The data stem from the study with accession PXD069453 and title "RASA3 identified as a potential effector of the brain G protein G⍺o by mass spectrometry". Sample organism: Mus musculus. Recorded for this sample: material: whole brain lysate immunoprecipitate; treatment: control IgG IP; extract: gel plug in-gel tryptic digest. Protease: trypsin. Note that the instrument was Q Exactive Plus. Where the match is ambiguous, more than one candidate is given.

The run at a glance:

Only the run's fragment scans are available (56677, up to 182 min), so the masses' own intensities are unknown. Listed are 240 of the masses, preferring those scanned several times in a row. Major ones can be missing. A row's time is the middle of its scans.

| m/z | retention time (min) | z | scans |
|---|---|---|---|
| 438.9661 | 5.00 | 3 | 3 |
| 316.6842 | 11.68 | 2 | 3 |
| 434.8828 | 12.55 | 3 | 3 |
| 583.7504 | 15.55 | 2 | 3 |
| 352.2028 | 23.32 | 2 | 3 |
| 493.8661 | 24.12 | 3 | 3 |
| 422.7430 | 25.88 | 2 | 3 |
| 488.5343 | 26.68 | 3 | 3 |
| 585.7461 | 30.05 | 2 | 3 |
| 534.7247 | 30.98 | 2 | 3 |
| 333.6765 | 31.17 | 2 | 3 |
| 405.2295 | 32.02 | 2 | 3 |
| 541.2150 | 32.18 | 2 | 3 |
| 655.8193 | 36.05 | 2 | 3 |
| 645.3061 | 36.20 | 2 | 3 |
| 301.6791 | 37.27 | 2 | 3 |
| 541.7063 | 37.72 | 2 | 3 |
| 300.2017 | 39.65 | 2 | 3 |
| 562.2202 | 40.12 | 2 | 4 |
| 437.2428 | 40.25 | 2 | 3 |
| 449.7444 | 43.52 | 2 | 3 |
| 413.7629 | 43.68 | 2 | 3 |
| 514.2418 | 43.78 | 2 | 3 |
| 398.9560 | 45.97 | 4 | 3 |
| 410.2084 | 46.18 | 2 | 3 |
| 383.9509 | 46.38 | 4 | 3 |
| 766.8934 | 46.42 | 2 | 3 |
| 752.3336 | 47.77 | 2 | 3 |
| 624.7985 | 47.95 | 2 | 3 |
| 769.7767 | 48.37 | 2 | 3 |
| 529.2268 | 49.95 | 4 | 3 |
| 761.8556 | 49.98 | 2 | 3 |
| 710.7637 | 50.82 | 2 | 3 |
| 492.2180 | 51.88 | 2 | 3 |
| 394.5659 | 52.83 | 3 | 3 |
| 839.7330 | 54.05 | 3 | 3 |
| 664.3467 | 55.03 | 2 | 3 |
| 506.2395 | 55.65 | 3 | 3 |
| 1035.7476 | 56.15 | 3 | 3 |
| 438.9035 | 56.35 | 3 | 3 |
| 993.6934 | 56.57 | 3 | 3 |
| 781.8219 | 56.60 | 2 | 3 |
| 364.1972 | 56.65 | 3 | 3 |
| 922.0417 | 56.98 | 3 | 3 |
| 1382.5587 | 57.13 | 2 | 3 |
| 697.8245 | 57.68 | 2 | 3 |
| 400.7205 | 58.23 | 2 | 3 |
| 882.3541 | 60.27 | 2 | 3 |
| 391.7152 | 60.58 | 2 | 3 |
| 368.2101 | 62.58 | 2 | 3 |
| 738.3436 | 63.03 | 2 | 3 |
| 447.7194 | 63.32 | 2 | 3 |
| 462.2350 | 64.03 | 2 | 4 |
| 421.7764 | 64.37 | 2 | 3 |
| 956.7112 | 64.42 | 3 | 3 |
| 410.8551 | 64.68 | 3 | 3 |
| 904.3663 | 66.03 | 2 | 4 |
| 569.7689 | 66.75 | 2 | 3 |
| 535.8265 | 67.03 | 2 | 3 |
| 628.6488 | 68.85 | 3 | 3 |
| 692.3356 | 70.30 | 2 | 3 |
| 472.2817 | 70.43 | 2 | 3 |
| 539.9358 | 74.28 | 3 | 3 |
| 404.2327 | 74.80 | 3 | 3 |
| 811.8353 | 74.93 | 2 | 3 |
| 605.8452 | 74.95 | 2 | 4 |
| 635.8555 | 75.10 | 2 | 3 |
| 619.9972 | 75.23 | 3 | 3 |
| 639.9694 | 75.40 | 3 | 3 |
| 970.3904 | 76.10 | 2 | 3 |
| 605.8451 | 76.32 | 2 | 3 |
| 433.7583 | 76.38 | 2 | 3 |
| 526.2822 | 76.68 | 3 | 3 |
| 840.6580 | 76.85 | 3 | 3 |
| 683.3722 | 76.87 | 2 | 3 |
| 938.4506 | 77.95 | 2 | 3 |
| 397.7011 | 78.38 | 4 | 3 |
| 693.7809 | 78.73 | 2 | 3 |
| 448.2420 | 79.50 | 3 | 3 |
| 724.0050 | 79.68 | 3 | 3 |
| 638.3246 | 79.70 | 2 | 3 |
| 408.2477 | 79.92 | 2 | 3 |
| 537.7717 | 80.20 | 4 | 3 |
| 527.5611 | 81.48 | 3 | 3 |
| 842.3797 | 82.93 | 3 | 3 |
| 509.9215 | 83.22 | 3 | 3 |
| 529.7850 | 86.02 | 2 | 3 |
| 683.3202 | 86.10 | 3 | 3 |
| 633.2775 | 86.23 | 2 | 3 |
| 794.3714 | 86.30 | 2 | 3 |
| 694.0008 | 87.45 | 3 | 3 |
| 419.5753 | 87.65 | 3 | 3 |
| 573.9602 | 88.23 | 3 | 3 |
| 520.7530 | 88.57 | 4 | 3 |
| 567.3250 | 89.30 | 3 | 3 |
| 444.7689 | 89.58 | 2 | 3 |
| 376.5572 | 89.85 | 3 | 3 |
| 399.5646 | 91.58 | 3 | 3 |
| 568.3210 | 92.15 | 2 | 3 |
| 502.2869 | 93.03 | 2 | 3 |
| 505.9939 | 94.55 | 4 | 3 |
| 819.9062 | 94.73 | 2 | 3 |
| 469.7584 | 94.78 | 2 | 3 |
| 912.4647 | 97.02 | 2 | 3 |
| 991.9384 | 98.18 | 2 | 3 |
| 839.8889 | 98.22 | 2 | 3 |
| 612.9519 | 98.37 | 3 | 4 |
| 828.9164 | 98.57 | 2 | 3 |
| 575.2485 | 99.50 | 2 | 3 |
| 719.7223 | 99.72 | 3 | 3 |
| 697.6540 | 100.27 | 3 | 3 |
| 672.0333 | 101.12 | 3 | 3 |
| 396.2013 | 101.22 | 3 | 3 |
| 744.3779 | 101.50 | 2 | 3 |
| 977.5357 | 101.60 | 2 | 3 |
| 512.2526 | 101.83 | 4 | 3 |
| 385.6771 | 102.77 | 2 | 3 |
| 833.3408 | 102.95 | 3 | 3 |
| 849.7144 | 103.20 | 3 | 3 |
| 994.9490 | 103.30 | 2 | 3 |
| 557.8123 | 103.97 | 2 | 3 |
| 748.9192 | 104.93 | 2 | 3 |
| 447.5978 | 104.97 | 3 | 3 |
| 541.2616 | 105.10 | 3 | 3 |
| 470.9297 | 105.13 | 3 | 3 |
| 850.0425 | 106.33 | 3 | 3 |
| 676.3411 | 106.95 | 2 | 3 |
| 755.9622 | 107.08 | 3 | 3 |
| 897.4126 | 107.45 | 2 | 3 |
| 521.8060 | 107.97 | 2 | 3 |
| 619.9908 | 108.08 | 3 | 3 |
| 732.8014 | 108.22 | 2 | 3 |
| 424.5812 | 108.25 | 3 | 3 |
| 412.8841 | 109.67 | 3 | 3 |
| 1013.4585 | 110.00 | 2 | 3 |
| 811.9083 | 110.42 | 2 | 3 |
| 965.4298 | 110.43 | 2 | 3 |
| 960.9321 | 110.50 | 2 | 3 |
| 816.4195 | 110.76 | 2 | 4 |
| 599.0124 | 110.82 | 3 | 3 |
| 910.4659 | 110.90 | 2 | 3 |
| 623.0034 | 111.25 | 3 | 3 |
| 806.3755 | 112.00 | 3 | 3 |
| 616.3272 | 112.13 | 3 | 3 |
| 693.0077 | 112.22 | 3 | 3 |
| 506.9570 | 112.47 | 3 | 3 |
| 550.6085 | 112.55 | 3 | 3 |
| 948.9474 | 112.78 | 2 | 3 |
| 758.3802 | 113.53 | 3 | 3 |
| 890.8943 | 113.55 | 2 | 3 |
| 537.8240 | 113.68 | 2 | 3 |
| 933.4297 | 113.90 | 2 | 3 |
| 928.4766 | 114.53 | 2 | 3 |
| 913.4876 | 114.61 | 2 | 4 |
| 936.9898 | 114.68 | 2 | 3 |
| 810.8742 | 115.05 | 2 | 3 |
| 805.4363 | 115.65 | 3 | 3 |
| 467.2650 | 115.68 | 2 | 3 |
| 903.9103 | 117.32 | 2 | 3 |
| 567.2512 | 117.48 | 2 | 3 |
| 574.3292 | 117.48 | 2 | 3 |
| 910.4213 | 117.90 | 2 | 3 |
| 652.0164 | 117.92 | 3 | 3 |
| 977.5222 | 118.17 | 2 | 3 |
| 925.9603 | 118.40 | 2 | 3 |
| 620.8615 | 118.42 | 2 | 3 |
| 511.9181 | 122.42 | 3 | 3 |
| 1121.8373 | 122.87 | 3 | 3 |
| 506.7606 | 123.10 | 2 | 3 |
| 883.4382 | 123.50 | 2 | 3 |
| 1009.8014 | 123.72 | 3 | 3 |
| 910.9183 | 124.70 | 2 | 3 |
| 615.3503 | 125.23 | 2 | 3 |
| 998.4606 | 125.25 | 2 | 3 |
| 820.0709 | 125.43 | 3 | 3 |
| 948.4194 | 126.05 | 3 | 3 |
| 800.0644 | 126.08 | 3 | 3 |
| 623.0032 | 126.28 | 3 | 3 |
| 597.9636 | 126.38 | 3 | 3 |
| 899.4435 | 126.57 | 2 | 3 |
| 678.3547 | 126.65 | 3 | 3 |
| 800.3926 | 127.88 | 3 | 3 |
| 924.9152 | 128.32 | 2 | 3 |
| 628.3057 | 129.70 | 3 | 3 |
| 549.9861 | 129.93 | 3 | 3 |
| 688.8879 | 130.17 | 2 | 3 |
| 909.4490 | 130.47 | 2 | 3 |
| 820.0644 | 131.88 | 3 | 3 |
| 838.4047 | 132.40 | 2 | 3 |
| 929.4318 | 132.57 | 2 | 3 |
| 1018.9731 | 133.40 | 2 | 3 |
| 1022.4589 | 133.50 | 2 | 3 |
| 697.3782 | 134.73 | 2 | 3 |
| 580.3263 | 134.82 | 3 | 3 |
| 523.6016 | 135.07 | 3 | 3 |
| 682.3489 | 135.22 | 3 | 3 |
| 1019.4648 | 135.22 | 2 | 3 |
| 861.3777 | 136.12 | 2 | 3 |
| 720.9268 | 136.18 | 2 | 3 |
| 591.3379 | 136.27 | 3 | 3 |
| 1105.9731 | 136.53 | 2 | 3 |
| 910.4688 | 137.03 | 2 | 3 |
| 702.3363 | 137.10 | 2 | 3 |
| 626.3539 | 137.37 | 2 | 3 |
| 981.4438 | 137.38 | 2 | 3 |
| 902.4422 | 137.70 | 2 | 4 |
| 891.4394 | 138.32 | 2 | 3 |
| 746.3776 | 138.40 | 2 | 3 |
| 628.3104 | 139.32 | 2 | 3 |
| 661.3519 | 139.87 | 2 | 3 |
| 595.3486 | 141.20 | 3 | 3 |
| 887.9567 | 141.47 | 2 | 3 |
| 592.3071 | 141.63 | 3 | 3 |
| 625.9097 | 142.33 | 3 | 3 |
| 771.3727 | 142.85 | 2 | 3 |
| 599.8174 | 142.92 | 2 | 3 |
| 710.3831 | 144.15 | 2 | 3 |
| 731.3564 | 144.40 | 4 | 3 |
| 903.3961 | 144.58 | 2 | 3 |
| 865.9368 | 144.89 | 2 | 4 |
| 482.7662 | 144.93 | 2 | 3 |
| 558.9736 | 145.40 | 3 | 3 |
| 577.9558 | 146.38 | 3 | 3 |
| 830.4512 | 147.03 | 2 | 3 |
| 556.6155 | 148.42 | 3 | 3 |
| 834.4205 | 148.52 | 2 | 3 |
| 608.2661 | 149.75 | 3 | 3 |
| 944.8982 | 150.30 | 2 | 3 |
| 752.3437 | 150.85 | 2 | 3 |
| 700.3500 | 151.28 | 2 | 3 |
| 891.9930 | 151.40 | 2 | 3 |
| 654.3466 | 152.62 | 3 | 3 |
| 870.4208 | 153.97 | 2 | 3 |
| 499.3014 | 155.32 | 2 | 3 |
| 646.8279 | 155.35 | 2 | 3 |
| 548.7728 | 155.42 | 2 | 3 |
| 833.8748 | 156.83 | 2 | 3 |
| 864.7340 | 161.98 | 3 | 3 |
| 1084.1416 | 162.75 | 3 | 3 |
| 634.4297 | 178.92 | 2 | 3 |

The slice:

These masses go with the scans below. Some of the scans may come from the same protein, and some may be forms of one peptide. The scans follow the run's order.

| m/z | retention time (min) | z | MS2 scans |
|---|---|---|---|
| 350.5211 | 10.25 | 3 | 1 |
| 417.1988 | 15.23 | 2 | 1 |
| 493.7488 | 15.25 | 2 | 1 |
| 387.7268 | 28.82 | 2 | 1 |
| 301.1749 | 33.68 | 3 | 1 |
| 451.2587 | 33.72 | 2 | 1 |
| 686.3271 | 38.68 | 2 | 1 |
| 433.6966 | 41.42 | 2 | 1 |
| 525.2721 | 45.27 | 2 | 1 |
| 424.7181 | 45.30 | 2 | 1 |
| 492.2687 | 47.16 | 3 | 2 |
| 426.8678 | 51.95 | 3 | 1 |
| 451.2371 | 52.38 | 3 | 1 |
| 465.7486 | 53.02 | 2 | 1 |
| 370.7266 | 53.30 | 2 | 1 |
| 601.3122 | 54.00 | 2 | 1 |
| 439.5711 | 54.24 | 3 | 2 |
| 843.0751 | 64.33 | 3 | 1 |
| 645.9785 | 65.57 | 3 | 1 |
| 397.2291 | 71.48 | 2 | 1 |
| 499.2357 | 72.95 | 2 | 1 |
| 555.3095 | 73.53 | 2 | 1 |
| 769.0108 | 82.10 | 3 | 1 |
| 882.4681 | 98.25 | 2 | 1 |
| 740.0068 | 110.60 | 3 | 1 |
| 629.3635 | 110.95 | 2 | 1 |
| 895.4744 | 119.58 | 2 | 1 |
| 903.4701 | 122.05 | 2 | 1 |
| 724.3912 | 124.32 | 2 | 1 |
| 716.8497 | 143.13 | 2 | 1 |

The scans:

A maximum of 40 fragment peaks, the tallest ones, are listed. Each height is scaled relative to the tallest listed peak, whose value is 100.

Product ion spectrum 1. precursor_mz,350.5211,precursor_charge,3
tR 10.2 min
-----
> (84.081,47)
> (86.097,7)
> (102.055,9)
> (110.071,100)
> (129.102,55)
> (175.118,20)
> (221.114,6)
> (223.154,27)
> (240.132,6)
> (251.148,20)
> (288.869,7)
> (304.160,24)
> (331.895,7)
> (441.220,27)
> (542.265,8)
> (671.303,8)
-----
Sequences that fit: {"HIKETHER": "almost certain, 99%"}
Source protein: Myosin phosphatase Rho-interacting protein (Mprip, Q5SWZ5)
Peak assignments: K-NH3 immonium (84.081) | L/I immonium (86.097) | E immonium (102.055) | H immonium (110.071) | y1 (175.118) | y3 2+ (221.114) | a2 (223.154) | b2 (251.148) | y2 (304.160) | y3 (441.220) | y4 (542.265) | y5 (671.303)

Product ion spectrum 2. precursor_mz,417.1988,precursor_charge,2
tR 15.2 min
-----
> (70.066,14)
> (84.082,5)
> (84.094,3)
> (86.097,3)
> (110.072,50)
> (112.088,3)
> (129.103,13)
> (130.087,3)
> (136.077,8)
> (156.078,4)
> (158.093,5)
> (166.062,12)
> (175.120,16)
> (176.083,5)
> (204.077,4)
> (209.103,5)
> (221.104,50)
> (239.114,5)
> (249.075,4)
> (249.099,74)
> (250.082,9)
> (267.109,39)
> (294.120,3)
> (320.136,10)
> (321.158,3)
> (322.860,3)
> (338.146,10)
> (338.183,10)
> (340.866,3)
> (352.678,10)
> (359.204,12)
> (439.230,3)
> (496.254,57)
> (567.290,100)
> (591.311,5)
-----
Sequences that fit: {"EHAGTYR": "almost certain, 99%"}
Source protein: Intercellular adhesion molecule 5 (Icam5, Q60625) (or a close relative)
Peak assignments: H immonium (110.072) | R-NH3 immonium (112.088) | Y immonium (136.077) | y1-NH3 (158.093) | y1 (175.120) | int(HA) (209.103) | a2 (239.114) | b2-H2O (249.099) | b2 (267.109) | b3-H2O (320.136) | y2-NH3 (321.158) | b3 (338.146) | y2 (338.183) | y6 2+ (352.678) | y3 (439.230) | y4 (496.254) | y5 (567.290)

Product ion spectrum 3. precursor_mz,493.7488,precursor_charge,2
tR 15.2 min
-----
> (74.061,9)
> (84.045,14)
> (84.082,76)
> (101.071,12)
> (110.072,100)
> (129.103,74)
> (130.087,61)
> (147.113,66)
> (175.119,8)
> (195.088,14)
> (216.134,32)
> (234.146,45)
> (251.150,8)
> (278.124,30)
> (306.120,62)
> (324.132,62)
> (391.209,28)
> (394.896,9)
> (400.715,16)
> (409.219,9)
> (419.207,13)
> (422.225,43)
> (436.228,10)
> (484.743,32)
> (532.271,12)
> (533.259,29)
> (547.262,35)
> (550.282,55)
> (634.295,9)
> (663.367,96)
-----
Sequences that fit: {"EGHLQSTSK": "almost certain, 99%"}
Source protein: Myosin phosphatase Rho-interacting protein (Mprip, Q5SWZ5)
Peak assignments: T immonium (74.061) | E-H2O immonium (84.045) | K-NH3 immonium (84.082) | Q immonium (101.071) | H immonium (110.072) | y1-H2O (129.103) | y1-NH3 (130.087) | y1 (147.113) | int(GH) (195.088) | y2-H2O (216.134) | y2 (234.146) | int(HL) (251.150) | b3-H2O (306.120) | b3 (324.132) | y7 2+ (400.715) | b4-H2O (419.207) | y4 (422.225) | int(GHLQ) (436.228) | p-H2O 2+ (484.743) | y5-H2O (532.271) | y5-NH3 (533.259) | b5-H2O (547.262) | y5 (550.282) | b6-H2O (634.295) | y6 (663.367)

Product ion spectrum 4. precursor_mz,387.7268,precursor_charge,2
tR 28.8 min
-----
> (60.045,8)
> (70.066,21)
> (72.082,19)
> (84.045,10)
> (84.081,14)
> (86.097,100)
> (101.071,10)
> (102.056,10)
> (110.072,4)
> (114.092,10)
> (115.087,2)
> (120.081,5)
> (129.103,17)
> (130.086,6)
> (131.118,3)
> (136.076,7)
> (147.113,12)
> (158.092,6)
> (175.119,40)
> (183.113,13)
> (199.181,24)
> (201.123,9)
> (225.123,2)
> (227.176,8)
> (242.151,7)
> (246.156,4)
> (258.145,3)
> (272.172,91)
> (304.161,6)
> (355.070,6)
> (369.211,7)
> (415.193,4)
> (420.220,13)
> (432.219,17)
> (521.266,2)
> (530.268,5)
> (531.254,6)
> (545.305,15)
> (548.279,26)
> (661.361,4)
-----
Sequences that fit: {"LLQSSAR": "almost certain, 99%"}
Source protein: Regulatory-associated protein of mTOR (Rptor, Q8K4Q0)
Peak assignments: S immonium (60.045) | Q-NH3 immonium (84.045) | L/I immonium (86.097) | Q immonium (101.071) | y1-NH3 (158.092) | y1 (175.119) | a2 (199.181) | b2 (227.176) | int(LQ) (242.151) | y2 (246.156) | y4 (420.220) | y5-H2O (530.268) | y5-NH3 (531.254) | y5 (548.279) | y6 (661.361)

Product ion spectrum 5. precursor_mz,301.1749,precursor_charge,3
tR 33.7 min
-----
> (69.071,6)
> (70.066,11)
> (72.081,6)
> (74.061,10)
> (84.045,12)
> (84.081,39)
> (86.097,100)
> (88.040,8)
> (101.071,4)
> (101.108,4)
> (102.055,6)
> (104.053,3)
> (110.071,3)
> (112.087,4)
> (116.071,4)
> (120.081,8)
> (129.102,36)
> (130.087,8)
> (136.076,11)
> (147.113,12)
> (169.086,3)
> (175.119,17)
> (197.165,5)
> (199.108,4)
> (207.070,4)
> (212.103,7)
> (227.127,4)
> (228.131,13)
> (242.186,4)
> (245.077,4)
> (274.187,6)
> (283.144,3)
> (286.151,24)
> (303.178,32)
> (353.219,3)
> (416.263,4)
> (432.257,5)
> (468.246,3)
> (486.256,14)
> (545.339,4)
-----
Sequences that fit: {"KIEDLQR": "highly likely, 95%"}
Source protein: Myosin phosphatase Rho-interacting protein (Mprip, Q5SWZ5)
Peak assignments: E-H2O immonium (84.045) | K-NH3 immonium (84.081) | L/I immonium (86.097) | D immonium (88.040) | Q immonium (101.071) | a1 (101.108) | E immonium (102.055) | R-NH3 immonium (112.087) | y1 (175.119) | b2 (242.186) | int(ED) (245.077) | y2-NH3 (286.151) | y2 (303.178) | b3-H2O (353.219) | y3 (416.263) | b4-H2O (468.246) | b4 (486.256)

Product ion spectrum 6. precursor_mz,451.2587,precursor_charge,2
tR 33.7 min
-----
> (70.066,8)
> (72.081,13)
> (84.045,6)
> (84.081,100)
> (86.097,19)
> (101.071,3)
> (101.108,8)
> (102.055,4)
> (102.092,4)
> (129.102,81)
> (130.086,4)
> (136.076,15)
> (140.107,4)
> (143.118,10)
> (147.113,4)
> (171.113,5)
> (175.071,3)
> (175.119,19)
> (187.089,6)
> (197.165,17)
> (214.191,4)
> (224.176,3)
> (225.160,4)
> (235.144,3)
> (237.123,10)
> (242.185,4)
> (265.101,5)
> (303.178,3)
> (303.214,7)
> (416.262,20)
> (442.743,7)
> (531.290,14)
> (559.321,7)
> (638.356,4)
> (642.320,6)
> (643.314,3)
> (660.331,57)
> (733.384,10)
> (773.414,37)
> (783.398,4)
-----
Same neutral mass as scan 5, at another charge and at about the same time. Shared peaks include scan 5's b2, y1, y2 and y3.
Sequences that fit: {"KIEDLQR": "almost certain, 99%"}
Source protein: Myosin phosphatase Rho-interacting protein (Mprip, Q5SWZ5)
Peak assignments: E-H2O immonium (84.045) | K-NH3 immonium (84.081) | L/I immonium (86.097) | Q immonium (101.071) | a1 (101.108) | E immonium (102.055) | y1 (175.119) | a2 (214.191) | b2-H2O (224.176) | b2-NH3 (225.160) | b2 (242.185) | y2 (303.178) | y3 (416.262) | p-NH3 2+ (442.743) | y4 (531.290) | y5-H2O (642.320) | y5 (660.331) | y6 (773.414)

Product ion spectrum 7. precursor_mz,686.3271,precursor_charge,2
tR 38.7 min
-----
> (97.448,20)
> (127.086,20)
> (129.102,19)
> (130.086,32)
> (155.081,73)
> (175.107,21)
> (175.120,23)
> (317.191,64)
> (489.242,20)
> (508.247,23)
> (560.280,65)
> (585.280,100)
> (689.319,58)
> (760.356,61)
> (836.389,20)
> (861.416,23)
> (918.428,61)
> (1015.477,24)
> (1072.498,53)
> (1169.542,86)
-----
Sequences that fit: {"TTPGPGTAQ(deam)AGDAAR": "almost certain, 99%"}
Source protein: Synaptogyrin-3 (Syngr3, Q8R191)
Peak assignments: int(PG-CO) (127.086) | int(PG) (155.081) | a2 (175.107) | y1 (175.120) | y3 (317.191) | y5 (489.242) | y11 2+ (508.247) | y6 (560.280) | y13 2+ (585.280) | y7 (689.319) | y8 (760.356) | y9 (861.416) | y10 (918.428) | y11 (1015.477) | y12 (1072.498) | y13 (1169.542)

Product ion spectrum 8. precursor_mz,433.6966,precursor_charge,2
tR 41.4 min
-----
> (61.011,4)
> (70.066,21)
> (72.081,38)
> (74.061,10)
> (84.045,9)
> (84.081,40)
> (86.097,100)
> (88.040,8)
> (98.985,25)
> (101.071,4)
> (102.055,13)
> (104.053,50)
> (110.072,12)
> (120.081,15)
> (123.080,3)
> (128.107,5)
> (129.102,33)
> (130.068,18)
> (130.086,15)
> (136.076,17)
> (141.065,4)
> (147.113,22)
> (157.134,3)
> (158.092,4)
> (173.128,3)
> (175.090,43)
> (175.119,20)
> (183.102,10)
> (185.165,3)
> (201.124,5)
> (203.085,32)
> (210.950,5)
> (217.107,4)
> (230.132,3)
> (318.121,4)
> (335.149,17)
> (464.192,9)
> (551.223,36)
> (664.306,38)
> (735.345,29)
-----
Sequences that fit: {"MALSEC(cam)R": "almost certain, 99%"}
Source protein: Regulatory-associated protein of mTOR (Rptor, Q8K4Q0)
Peak assignments: E-H2O immonium (84.045) | L/I immonium (86.097) | E immonium (102.055) | M immonium (104.053) | y1-NH3 (158.092) | int(LS-CO) (173.128) | a2 (175.090) | y1 (175.119) | int(LS) (201.124) | b2 (203.085) | y2-NH3 (318.121) | y2 (335.149) | y3 (464.192) | y4 (551.223) | y5 (664.306) | y6 (735.345)

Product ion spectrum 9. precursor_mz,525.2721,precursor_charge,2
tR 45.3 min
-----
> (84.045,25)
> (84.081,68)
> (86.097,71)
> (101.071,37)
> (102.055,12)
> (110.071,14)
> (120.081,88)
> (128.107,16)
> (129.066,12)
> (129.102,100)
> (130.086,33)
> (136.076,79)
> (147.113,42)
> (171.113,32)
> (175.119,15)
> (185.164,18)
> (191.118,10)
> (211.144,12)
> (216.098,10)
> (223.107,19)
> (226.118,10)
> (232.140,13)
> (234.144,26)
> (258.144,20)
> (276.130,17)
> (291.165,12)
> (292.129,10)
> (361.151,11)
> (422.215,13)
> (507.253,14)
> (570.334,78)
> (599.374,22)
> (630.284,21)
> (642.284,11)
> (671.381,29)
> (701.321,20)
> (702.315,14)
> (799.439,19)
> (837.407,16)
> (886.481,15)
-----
Sequences that fit: {"YSQTPQIGR": "almost certain, 99%"}
Source protein: Protein TANC2 (Tanc2, A2A690)
Peak assignments: Q-NH3 immonium (84.045) | L/I immonium (86.097) | Q immonium (101.071) | Y immonium (136.076) | y1 (175.119) | a2 (223.107) | y2 (232.140) | b3-H2O (361.151) | y5 (570.334) | y6 (671.381) | y7 (799.439) | y8 (886.481)

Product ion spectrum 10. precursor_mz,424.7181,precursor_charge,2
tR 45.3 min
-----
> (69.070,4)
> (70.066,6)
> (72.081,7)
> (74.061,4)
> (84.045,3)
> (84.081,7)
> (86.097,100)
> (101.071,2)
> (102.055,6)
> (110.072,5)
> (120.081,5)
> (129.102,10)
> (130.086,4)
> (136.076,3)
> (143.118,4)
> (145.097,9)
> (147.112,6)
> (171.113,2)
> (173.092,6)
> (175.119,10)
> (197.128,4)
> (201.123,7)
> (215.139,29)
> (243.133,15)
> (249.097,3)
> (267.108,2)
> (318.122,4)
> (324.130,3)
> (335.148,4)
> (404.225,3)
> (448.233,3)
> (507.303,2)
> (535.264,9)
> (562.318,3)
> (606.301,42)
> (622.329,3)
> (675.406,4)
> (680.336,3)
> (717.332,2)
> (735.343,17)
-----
Sequences that fit: {"IEASLC(cam)R": "almost certain, 99%"}
Source protein: Guanine nucleotide-binding protein G(I)/G(S)/G(O) subunit gamma-3 (Gng3, P63216)
Peak assignments: E-H2O immonium (84.045) | L/I immonium (86.097) | E immonium (102.055) | y1 (175.119) | int(SL) (201.123) | a2 (215.139) | b2 (243.133) | y2-NH3 (318.122) | y2 (335.148) | y3 (448.233) | y4 (535.264) | y5 (606.301) | y6-H2O (717.332) | y6 (735.343)

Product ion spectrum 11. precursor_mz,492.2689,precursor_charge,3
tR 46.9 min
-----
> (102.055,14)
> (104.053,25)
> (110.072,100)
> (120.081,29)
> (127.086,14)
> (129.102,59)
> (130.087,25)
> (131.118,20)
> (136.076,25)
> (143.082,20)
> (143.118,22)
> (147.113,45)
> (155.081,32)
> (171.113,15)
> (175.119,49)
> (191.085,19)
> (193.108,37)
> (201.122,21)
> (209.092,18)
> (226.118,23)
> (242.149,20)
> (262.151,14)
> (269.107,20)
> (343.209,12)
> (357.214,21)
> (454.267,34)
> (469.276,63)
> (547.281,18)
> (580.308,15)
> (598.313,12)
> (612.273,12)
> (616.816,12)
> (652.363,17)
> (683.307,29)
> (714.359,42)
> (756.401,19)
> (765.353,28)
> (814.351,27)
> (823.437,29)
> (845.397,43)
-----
Sequences that fit: {"KVEPPTPQEPGPAK": "highly likely, 90%"}
Source protein: Myosin phosphatase Rho-interacting protein (Mprip, Q5SWZ5)
Peak assignments: E immonium (102.055) | y1-H2O (129.102) | y1-NH3 (130.087) | y1 (147.113) | y2-NH3 (201.122) | int(GPA) (226.118) | b3 (357.214) | b4 (454.267) | y5 (469.276) | y6-H2O (580.308) | y6 (598.313) | b6 (652.363) | y8 (823.437)

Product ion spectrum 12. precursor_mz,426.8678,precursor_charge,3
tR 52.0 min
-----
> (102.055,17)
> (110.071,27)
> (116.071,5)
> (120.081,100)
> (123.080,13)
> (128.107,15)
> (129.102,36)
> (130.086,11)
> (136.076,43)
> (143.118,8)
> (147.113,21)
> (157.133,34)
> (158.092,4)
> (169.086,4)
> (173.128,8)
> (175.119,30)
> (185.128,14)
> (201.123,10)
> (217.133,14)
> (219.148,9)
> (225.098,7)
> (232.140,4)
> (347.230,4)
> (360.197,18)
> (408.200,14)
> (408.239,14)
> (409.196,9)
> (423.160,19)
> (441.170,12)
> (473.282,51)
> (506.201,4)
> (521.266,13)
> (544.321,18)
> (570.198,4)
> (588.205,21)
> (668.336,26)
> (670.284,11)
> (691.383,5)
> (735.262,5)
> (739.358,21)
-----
Sequences that fit: {"HSESM(ox)FALQGR": "almost certain, 99%"}
Source protein: Myosin phosphatase Rho-interacting protein (Mprip, Q5SWZ5)
Peak assignments: E immonium (102.055) | H immonium (110.071) | F immonium (120.081) | int(AL-CO) (157.133) | y1-NH3 (158.092) | y1 (175.119) | int(AL) (185.128) | b2 (225.098) | y2 (232.140) | y3 (360.197) | b4-H2O (423.160) | b4 (441.170) | y4 (473.282) | y5 (544.321) | b5-H2O (570.198) | b5 (588.205) | y6 (691.383) | b6 (735.262)

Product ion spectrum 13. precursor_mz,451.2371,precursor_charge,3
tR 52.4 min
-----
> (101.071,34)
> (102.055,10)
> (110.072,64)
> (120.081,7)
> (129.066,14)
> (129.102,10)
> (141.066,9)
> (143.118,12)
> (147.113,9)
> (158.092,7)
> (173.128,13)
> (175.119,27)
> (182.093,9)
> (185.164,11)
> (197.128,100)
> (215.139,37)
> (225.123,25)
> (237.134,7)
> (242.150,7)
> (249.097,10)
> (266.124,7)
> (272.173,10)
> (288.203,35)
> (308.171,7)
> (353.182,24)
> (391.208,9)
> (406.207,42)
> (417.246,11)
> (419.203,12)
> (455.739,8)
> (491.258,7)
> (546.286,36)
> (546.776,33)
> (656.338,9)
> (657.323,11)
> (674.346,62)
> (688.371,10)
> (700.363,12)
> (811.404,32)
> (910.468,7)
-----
Sequences that fit: {"ELQAVHQEELR": "almost certain, 99%"}
Source protein: Myosin phosphatase Rho-interacting protein (Mprip, Q5SWZ5)
Peak assignments: Q immonium (101.071) | a1 (102.055) | H immonium (110.072) | y1-NH3 (158.092) | y1 (175.119) | a2 (215.139) | b2-H2O (225.123) | int(VH) (237.134) | int(LQ) (242.150) | int(HQ) (266.124) | y2 (288.203) | int(AVH) (308.171) | b3-H2O (353.182) | y6 2+ (406.207) | y3 (417.246) | y7 2+ (455.739) | y8 2+ (491.258) | y4 (546.286) | y9-NH3 2+ (546.776) | y5-H2O (656.338) | y5-NH3 (657.323) | y5 (674.346) | y6 (811.404) | y7 (910.468)

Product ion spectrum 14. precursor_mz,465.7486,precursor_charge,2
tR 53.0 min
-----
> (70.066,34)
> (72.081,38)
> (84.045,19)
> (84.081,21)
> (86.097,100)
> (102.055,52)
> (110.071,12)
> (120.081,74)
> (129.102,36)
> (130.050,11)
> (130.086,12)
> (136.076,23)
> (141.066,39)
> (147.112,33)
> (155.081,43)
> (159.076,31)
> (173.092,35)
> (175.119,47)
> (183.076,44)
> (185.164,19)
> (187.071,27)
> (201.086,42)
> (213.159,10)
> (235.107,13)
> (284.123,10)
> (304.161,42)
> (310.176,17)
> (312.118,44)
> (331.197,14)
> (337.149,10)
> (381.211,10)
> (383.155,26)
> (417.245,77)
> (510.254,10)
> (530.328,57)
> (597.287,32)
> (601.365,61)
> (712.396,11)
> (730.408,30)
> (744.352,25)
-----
Sequences that fit: {"EAEALIER": "almost certain, 99%"}
Source protein: Vacuolar protein sorting-associated protein 52 homolog (Vps52, Q8C754)
Peak assignments: E-H2O immonium (84.045) | L/I immonium (86.097) | a1 (102.055) | a2 (173.092) | y1 (175.119) | b2-H2O (183.076) | b2 (201.086) | y2 (304.161) | b3-H2O (312.118) | b4-H2O (383.155) | y3 (417.245) | y4 (530.328) | y5 (601.365) | y6-H2O (712.396) | y6 (730.408)
Probable co-eluting peptide: ADFSEAYK/2 at m/z 465.71, with y1 (147.112) | b2 (187.071) | y2 (310.176) | y3 (381.211) | y4 (510.254) | y5 (597.287) | y6 (744.352)

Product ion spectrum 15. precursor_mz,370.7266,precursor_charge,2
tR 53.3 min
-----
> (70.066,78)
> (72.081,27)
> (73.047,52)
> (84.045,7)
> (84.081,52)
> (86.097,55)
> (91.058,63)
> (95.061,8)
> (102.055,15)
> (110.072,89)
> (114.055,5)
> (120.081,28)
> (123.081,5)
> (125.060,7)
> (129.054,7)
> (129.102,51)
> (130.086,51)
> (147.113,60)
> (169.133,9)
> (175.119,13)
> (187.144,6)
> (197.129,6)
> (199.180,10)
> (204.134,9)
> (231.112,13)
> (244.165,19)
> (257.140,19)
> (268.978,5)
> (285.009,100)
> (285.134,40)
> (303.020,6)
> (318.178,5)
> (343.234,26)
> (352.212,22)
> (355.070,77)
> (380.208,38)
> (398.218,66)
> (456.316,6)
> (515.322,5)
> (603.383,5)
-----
Sequences that fit: unknown

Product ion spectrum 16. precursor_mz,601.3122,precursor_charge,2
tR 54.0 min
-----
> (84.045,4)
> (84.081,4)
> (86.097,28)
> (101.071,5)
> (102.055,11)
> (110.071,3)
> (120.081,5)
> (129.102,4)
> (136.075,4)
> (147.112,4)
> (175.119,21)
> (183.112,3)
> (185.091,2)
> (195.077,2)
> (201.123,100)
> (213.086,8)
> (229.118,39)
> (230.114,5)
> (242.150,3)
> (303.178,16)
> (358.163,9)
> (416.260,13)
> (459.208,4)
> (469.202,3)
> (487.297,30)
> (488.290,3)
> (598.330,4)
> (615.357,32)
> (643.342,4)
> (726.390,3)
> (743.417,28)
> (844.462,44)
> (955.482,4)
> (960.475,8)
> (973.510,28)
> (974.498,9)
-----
Sequences that fit: {"DLETQQALQR": "almost certain, 99%"}
Source protein: Myosin phosphatase Rho-interacting protein (Mprip, Q5SWZ5)
Peak assignments: E-H2O immonium (84.045) | L/I immonium (86.097) | Q immonium (101.071) | E immonium (102.055) | y1 (175.119) | a2 (201.123) | b2 (229.118) | int(TQ) (230.114) | int(LQ) (242.150) | y2 (303.178) | b3 (358.163) | y3 (416.260) | b4 (459.208) | y4 (487.297) | y5-NH3 (598.330) | y5 (615.357) | y6-NH3 (726.390) | y6 (743.417) | y7 (844.462) | y8-H2O (955.482) | y8 (973.510)

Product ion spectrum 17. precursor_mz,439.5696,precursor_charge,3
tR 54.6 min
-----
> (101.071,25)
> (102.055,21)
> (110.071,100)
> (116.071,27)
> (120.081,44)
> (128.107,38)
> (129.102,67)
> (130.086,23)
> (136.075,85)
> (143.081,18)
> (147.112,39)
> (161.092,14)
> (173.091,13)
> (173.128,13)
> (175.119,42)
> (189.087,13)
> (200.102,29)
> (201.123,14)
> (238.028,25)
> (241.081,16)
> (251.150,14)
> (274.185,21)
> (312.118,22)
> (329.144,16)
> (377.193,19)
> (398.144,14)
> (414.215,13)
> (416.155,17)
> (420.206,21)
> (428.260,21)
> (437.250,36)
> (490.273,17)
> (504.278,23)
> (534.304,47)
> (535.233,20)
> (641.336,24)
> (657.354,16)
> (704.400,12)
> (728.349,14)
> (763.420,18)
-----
Sequences that fit: {"HPAAIVDDLHTK": "highly likely, 90%"}
Source protein: Bridge-like lipid transfer protein family member 1 (Bltp1, A2AAE1)
Peak assignments: H immonium (110.071) | y2-NH3 2+ (116.071) | y1-H2O (129.102) | y1-NH3 (130.086) | y1 (147.112) | b4 (377.193) | y7 2+ (414.215) | b5 (490.273) | y6 (728.349)

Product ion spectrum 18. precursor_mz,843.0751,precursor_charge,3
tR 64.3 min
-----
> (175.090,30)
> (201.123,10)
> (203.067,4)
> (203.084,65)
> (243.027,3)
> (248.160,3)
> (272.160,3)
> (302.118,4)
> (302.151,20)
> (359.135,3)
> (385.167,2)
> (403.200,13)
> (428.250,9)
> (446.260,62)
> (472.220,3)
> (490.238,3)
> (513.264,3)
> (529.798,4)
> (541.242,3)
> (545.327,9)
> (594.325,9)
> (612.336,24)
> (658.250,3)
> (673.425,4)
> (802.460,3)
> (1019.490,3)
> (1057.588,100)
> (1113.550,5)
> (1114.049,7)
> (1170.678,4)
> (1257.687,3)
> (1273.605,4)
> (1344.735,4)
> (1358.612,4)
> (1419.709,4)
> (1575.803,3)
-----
Sequences that fit: {"MAVTSSSGGSSGSSSSIPSAEKVPTTK": "almost certain, 99%"}
Source protein: Myosin phosphatase Rho-interacting protein (Mprip, Q5SWZ5)
Peak assignments: a2 (175.090) | int(VT) (201.123) | b2 (203.084) | y2 (248.160) | int(AVT) (272.160) | b3 (302.151) | b4 (403.200) | y4-H2O (428.250) | y4 (446.260) | b5-H2O (472.220) | b5 (490.238) | int(PSAEK) (513.264) | y5 (545.327) | int(PSAEKV) (612.336) | y6 (673.425) | y7 (802.460) | y22 2+ (1019.490) | y10 (1057.588) | y24 2+ (1113.550) | y24 2+ 13C (1114.049) | y11 (1170.678) | y12 (1257.687) | y13 (1344.735) | y16 (1575.803)

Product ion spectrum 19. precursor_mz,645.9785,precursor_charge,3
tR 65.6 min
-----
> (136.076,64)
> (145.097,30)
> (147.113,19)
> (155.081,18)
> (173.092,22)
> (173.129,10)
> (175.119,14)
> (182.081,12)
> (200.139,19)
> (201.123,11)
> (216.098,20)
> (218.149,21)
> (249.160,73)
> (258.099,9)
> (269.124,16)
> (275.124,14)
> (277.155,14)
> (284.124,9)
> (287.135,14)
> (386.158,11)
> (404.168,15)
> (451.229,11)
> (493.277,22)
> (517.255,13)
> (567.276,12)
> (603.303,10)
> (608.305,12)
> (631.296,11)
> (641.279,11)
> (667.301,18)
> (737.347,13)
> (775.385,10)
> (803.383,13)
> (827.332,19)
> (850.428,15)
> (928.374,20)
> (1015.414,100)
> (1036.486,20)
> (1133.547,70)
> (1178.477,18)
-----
Sequences that fit: {"ATNIEHHPGELEDFQAK": "almost certain, 99%"}
Source protein: Myosin phosphatase Rho-interacting protein (Mprip, Q5SWZ5)
Peak assignments: a2 (145.097) | y1 (147.113) | b2-H2O (155.081) | b2 (173.092) | y2-H2O (200.139) | y2-NH3 (201.123) | y2 (218.149) | b3-H2O (269.124) | int(PGE) (284.124) | b3 (287.135) | int(EHH-H2O) (386.158) | int(EHH) (404.168) | y4 (493.277) | int(IEHH) (517.255) | y10 2+ (567.276) | y5 (608.305) | int(PGELED) (641.279) | y6 (737.347) | a7 (775.385) | b7 (803.383) | y7 (850.428) | y9 (1036.486) | y10 (1133.547)
Probable co-eluting peptide: IYSTC(cam)TDFER/2 at m/z 646.28, with y1 (175.119) | b2 (277.155) | y3 (451.229) | y5 (667.301) | y6 (827.332) | y8 (1015.414) | y9 (1178.477)

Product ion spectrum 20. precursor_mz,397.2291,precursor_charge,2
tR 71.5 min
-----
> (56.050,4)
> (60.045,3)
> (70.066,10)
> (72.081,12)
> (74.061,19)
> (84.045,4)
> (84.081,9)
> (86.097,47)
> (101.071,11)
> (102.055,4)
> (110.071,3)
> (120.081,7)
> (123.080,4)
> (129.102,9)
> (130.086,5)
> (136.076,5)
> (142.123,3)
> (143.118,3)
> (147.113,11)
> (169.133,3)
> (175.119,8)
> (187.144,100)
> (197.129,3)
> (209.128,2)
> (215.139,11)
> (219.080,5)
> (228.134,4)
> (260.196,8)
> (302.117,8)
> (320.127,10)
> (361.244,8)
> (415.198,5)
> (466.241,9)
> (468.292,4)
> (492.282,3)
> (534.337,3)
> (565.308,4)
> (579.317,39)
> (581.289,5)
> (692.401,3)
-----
Sequences that fit: {"TLSMTLK": "almost certain, 99%"}
Source protein: Vacuolar protein sorting-associated protein 52 homolog (Vps52, Q8C754)
Peak assignments: S immonium (60.045) | a1 (74.061) | K-NH3 immonium (84.081) | L/I immonium (86.097) | y1-H2O (129.102) | y1-NH3 (130.086) | y1 (147.113) | a2 (187.144) | b2-H2O (197.129) | b2 (215.139) | int(SM) (219.080) | y2 (260.196) | int(SMT-H2O) (302.117) | int(SMT) (320.127) | y3 (361.244) | b4-H2O (415.198) | y4 (492.282) | y5 (579.317) | y6 (692.401)

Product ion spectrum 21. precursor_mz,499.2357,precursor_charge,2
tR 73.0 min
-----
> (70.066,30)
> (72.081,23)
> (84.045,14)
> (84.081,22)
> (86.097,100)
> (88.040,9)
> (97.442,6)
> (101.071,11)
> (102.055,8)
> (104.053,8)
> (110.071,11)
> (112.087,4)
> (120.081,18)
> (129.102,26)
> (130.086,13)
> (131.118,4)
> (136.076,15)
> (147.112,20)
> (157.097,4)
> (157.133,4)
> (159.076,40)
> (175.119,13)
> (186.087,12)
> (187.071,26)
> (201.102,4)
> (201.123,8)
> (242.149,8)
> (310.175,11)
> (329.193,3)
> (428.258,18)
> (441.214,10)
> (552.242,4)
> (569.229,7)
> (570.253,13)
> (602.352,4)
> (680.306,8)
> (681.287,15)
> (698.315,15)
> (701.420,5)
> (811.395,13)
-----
Sequences that fit: {"DALQEMYK": "almost certain, 99%"}
Source protein: 1-acyl-sn-glycerol-3-phosphate acyltransferase gamma (Agpat3, Q9D517)
Peak assignments: E-H2O immonium (84.045) | K-NH3 immonium (84.081) | L/I immonium (86.097) | a1 (88.040) | Q immonium (101.071) | E immonium (102.055) | M immonium (104.053) | y1-H2O (129.102) | y1-NH3 (130.086) | Y immonium (136.076) | y1 (147.112) | a2 (159.076) | b2 (187.071) | int(LQ) (242.149) | y2 (310.175) | y3 (441.214) | y4-H2O (552.242) | y4 (570.253) | y5-H2O (680.306) | y5-NH3 (681.287) | y5 (698.315) | y6 (811.395)

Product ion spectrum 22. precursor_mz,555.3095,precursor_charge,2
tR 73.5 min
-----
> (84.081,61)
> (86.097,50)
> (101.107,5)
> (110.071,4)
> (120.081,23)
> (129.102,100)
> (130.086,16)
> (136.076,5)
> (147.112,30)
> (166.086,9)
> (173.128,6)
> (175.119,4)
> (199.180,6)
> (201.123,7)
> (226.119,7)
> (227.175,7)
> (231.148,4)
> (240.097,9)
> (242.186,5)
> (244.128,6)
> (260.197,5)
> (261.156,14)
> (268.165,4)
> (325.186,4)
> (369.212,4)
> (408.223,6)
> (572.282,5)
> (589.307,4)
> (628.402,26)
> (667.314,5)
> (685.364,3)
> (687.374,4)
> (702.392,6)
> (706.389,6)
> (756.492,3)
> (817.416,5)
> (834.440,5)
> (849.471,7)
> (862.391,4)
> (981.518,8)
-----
Sequences that fit: {"KFQANIFNK": "almost certain, 99%"}
Source protein: Myosin phosphatase Rho-interacting protein (Mprip, Q5SWZ5)
Peak assignments: K-NH3 immonium (84.081) | L/I immonium (86.097) | a1 (101.107) | F immonium (120.081) | y1-H2O (129.102) | y1-NH3 (130.086) | y1 (147.112) | y2-NH3 (244.128) | y2 (261.156) | y3 (408.223) | b5-NH3 (572.282) | b5 (589.307) | b6-NH3 (685.364) | b6 (702.392) | y6 (706.389) | y7-NH3 (817.416) | y7 (834.440) | b7 (849.471) | y8 (981.518)

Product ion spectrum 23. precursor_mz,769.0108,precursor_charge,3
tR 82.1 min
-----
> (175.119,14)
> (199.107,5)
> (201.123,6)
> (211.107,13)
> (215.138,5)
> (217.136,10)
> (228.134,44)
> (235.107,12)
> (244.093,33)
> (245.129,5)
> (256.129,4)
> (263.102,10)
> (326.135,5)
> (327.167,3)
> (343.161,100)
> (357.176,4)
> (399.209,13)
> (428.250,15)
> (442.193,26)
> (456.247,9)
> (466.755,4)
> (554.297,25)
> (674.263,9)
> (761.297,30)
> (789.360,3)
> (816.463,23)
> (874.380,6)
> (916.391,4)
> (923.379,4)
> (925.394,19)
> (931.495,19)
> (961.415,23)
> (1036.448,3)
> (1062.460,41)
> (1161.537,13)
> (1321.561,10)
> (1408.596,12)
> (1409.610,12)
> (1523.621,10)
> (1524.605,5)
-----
Sequences that fit: {"VQDIPTGADSC(cam)VTSLSC(cam)DSHR": "almost certain, 99%"}
Source protein: Regulatory-associated protein of mTOR (Rptor, Q8K4Q0)
Peak assignments: y1 (175.119) | int(PT) (199.107) | int(VT) (201.123) | b2-NH3 (211.107) | b2 (228.134) | int(QD) (244.093) | int(PTG) (256.129) | b3-NH3 (326.135) | int(PTGA) (327.167) | b3 (343.161) | int(QDI) (357.176) | y3 (399.209) | a4 (428.250) | int(PTGAD) (442.193) | b4 (456.247) | y5 (674.263) | y6 (761.297) | y7 (874.380) | y17-H2O 2+ (916.391) | y17 2+ (925.394) | y8 (961.415) | y9 (1062.460) | y10 (1161.537) | y11 (1321.561) | y12 (1408.596) | y12 13C (1409.610) | y13 (1523.621)

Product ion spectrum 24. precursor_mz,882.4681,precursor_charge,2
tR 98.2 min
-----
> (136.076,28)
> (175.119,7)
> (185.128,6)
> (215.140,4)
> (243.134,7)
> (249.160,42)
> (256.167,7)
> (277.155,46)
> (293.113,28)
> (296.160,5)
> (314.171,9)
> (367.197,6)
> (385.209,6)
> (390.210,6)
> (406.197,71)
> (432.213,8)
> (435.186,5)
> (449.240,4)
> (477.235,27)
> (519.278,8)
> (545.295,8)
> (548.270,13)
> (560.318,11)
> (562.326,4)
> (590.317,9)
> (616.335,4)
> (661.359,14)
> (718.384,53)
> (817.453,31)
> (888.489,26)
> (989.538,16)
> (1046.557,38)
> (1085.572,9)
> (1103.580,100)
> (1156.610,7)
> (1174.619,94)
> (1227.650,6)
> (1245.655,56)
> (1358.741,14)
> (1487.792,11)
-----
Sequences that fit: {"IYELAAGGTAVGTGLNTR": "almost certain, 99%"}
Source protein: Fumarate hydratase, mitochondrial (Fh, P97807)
Peak assignments: Y immonium (136.076) | y1 (175.119) | int(LA) (185.128) | int(EL-CO) (215.140) | int(EL) (243.134) | a2 (249.160) | int(LAA) (256.167) | b2 (277.155) | int(YE) (293.113) | int(ELA-H2O) (296.160) | int(ELA) (314.171) | int(ELAA) (385.209) | y3 (390.210) | b3 (406.197) | int(YELA) (477.235) | b4 (519.278) | y5 (560.318) | a5 (562.326) | b5 (590.317) | b6 (661.359) | b7 (718.384) | y8 (817.453) | y9 (888.489) | y10 (989.538) | b11 (1046.557) | b12-H2O (1085.572) | b12 (1103.580) | y13-H2O (1156.610) | y13 (1174.619) | y14-H2O (1227.650) | y14 (1245.655) | y15 (1358.741) | y16 (1487.792)

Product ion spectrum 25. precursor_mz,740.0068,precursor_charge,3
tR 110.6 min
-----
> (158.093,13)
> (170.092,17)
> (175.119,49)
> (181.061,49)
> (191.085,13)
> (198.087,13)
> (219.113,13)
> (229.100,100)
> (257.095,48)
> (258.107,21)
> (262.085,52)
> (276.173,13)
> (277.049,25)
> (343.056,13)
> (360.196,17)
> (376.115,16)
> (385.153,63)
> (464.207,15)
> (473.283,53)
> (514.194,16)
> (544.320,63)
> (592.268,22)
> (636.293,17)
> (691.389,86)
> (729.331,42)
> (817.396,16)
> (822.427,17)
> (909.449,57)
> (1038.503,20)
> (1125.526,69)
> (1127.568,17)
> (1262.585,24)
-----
Compared with scan 12, the neutral mass is about 939.42 Da heavier. Shared peaks include scan 12's y1, y3, y4, y5 and y6.
Sequences that fit: {"C(pyrocam)LQEAENKHSESMFALQGR": "more likely than not, 75%"}
Source protein: Myosin phosphatase Rho-interacting protein (Mprip, Q5SWZ5), if the peptide is right
Peak assignments: y1-NH3 (158.093) | y1 (175.119) | int(FA) (219.113) | a2 (229.100) | b2 (257.095) | int(QE) (258.107) | y3 (360.196) | b3 (385.153) | y4 (473.283) | b4 (514.194) | y5 (544.320) | y6 (691.389) | y14 2+ (817.396) | y7 (822.427) | y8 (909.449) | y9 (1038.503) | y10 (1125.526) | y11 (1262.585)

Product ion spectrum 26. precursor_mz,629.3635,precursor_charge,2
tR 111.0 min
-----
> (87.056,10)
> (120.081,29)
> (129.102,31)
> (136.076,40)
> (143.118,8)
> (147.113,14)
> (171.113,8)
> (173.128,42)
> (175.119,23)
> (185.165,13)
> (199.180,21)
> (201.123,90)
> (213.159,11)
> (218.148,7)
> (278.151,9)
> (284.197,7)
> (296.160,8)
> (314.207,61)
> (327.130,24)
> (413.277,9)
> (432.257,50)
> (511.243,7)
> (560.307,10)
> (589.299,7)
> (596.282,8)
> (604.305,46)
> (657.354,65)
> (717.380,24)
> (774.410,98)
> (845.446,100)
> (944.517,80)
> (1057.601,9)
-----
Sequences that fit: {"SLIVAGLGDGSIR": "almost certain, 99%"}
Source protein: Regulatory-associated protein of mTOR (Rptor, Q8K4Q0)
Peak assignments: int(VA-CO) (143.118) | int(VA) (171.113) | a2 (173.128) | y1 (175.119) | int(IV-CO) (185.165) | b2 (201.123) | int(IV) (213.159) | int(IVA) (284.197) | b3 (314.207) | b4 (413.277) | y4 (432.257) | y6 (604.305) | y8 (774.410) | y9 (845.446) | y10 (944.517) | y11 (1057.601)

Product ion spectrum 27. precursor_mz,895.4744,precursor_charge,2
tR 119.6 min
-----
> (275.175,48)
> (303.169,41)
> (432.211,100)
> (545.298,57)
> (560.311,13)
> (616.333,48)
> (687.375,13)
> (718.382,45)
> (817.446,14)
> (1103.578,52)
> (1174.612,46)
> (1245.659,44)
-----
Sequences that fit: {"(+26)-IYELAAGGTAVGTGLNTR": "about even, 40%"}
Source protein: Fumarate hydratase, mitochondrial (Fh, P97807), if the peptide is right
Peak assignments: a2 (275.175) | b2 (303.169) | b3 (432.211) | b4 (545.298) | y5 (560.311) | b5 (616.333) | b6 (687.375) | y7 (718.382) | y8 (817.446) | y12 (1103.578) | y13 (1174.612) | y14 (1245.659)

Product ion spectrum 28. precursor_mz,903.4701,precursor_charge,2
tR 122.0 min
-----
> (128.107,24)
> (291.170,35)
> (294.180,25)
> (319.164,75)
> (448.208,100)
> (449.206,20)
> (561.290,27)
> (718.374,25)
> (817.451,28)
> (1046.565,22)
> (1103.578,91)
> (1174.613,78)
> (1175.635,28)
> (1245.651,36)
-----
Sequences that fit: {"(ac)-IYELAAGGTAVGTGLNTR": "less likely, 35%"}
Source protein: Fumarate hydratase, mitochondrial (Fh, P97807), if the peptide is right
Peak assignments: a1 (128.107) | a2 (291.170) | b2 (319.164) | b3 (448.208) | b4 (561.290) | y8 (817.451) | y11 (1046.565) | y12 (1103.578) | y13 (1174.613) | y14 (1245.651)

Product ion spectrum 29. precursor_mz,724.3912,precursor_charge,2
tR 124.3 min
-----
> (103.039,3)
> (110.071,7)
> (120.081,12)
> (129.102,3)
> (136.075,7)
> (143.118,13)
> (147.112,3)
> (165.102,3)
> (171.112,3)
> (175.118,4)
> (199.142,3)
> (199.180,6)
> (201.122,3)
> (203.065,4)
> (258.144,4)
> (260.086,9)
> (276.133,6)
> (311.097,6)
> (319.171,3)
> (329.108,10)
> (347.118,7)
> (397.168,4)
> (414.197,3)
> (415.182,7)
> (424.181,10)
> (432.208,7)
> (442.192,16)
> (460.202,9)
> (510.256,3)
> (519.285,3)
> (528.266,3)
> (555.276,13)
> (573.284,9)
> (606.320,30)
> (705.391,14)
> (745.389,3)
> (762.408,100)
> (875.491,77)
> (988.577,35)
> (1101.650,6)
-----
Sequences that fit: {"SDGSLLLGVSSLSGR": "almost certain, 99%"}
Source protein: Methylosome protein WDR77 (Wdr77, Q99J09)
Peak assignments: int(LG-CO) (143.118) | int(LG) (171.112) | y1 (175.118) | int(SL) (201.122) | b2 (203.065) | int(GSL) (258.144) | b3 (260.086) | y3 (319.171) | b4-H2O (329.108) | b4 (347.118) | a5 (432.208) | b5-H2O (442.192) | b5 (460.202) | y5 (519.285) | b6-H2O (555.276) | b6 (573.284) | y6 (606.320) | y7 (705.391) | y8-NH3 (745.389) | y8 (762.408) | y9 (875.491) | y10 (988.577) | y11 (1101.650)

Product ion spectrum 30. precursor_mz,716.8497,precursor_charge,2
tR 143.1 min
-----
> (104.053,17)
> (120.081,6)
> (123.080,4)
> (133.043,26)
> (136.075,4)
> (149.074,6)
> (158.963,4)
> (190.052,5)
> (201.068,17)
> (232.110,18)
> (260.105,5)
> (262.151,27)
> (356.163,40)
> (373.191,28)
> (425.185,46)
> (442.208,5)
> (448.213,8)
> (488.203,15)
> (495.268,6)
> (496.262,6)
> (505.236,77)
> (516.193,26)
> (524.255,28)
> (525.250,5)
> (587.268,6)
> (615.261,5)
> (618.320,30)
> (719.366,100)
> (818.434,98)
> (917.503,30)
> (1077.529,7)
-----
Sequences that fit: {"(pyro)-QLMC(cam)VVTLGGESR": "almost certain, 99%"}
Source protein: Intercellular adhesion molecule 5 (Icam5, Q60625)
Peak assignments: M immonium (104.053) | C(cam) immonium (133.043) | int(C(cam)V-CO) (232.110) | int(C(cam)V) (260.105) | y2 (262.151) | b3 (356.163) | y4 (448.213) | y5 (505.236) | b4 (516.193) | a5 (587.268) | b5 (615.261) | y6 (618.320) | y7 (719.366) | y8 (818.434) | y9 (917.503) | y10 (1077.529)

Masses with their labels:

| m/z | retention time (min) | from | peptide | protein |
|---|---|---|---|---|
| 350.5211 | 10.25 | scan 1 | HIKETHER | Mprip |
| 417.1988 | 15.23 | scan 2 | EHAGTYR | Icam5 (or a close relative) |
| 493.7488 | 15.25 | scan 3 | EGHLQSTSK | Mprip |
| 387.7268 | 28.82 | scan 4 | LLQSSAR | Rptor |
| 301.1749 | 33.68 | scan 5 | KIEDLQR | Mprip |
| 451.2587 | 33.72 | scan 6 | KIEDLQR | Mprip |
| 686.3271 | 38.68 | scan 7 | TTPGPGTAQ(deam)AGDAAR | Syngr3 |
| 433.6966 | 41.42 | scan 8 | MALSEC(cam)R | Rptor |
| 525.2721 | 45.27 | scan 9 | YSQTPQIGR | Tanc2 |
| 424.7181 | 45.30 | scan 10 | IEASLC(cam)R | Gng3 |
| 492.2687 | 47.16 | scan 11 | KVEPPTPQEPGPAK | Mprip |
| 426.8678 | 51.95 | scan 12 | HSESM(ox)FALQGR | Mprip |
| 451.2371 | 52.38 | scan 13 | ELQAVHQEELR | Mprip |
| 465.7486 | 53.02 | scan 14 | EAEALIER | Vps52 |
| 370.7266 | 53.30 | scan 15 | not assigned | - |
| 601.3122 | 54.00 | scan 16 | DLETQQALQR | Mprip |
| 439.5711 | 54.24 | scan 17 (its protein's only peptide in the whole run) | HPAAIVDDLHTK | Bltp1 (rests on one peptide) |
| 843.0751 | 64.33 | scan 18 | MAVTSSSGGSSGSSSSIPSAEKVPTTK | Mprip |
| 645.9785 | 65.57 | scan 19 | ATNIEHHPGELEDFQAK | Mprip |
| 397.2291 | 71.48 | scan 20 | TLSMTLK | Vps52 |
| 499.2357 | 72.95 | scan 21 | DALQEMYK | Agpat3 |
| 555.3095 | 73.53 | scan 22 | KFQANIFNK | Mprip |
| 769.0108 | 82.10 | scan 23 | VQDIPTGADSC(cam)VTSLSC(cam)DSHR | Rptor |
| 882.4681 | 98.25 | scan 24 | IYELAAGGTAVGTGLNTR | Fh |
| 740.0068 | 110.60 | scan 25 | C(pyrocam)LQEAENKHSESMFALQGR (uncertain) | Mprip, if the peptide is right |
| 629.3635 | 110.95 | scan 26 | SLIVAGLGDGSIR | Rptor |
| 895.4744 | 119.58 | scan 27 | (+26)-IYELAAGGTAVGTGLNTR (only a guess) | Fh, if the peptide is right |
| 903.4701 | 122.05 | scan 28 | (ac)-IYELAAGGTAVGTGLNTR (only a guess) | Fh, if the peptide is right |
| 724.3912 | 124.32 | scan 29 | SDGSLLLGVSSLSGR | Wdr77 |
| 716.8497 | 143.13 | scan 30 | (pyro)-QLMC(cam)VVTLGGESR | Icam5 |

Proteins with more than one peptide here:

- Scans 1, 3, 5, 6, 11, 12, 13, 16, 18, 19 and 22: 10 peptides of Myosin phosphatase Rho-interacting protein (Mprip, Q5SWZ5). These scans cover residues 11-19, 161-201, 820-829, 1017-1024, 1142-1150, 1295-1311, 1780-1790, 1851-1861 and 1969-1975 of its 2269 residues. Scan 25 may belong here too.
- Scans 2 and 30: 2 peptides of Intercellular adhesion molecule 5 (Icam5, Q60625). These scans cover residues 299-311 and 544-550 of its 917 residues. 1 of the peptides could also come from a close relative.
- Scans 4, 8, 23 and 26: 4 peptides of Regulatory-associated protein of mTOR (Rptor, Q8K4Q0). These scans cover residues 479-485, 1158-1191 and 1197-1203 of its 1335 residues.
- Scans 14 and 20: 2 peptides of Vacuolar protein sorting-associated protein 52 homolog (Vps52, Q8C754). These scans cover residues 422-428 and 618-625 of its 723 residues.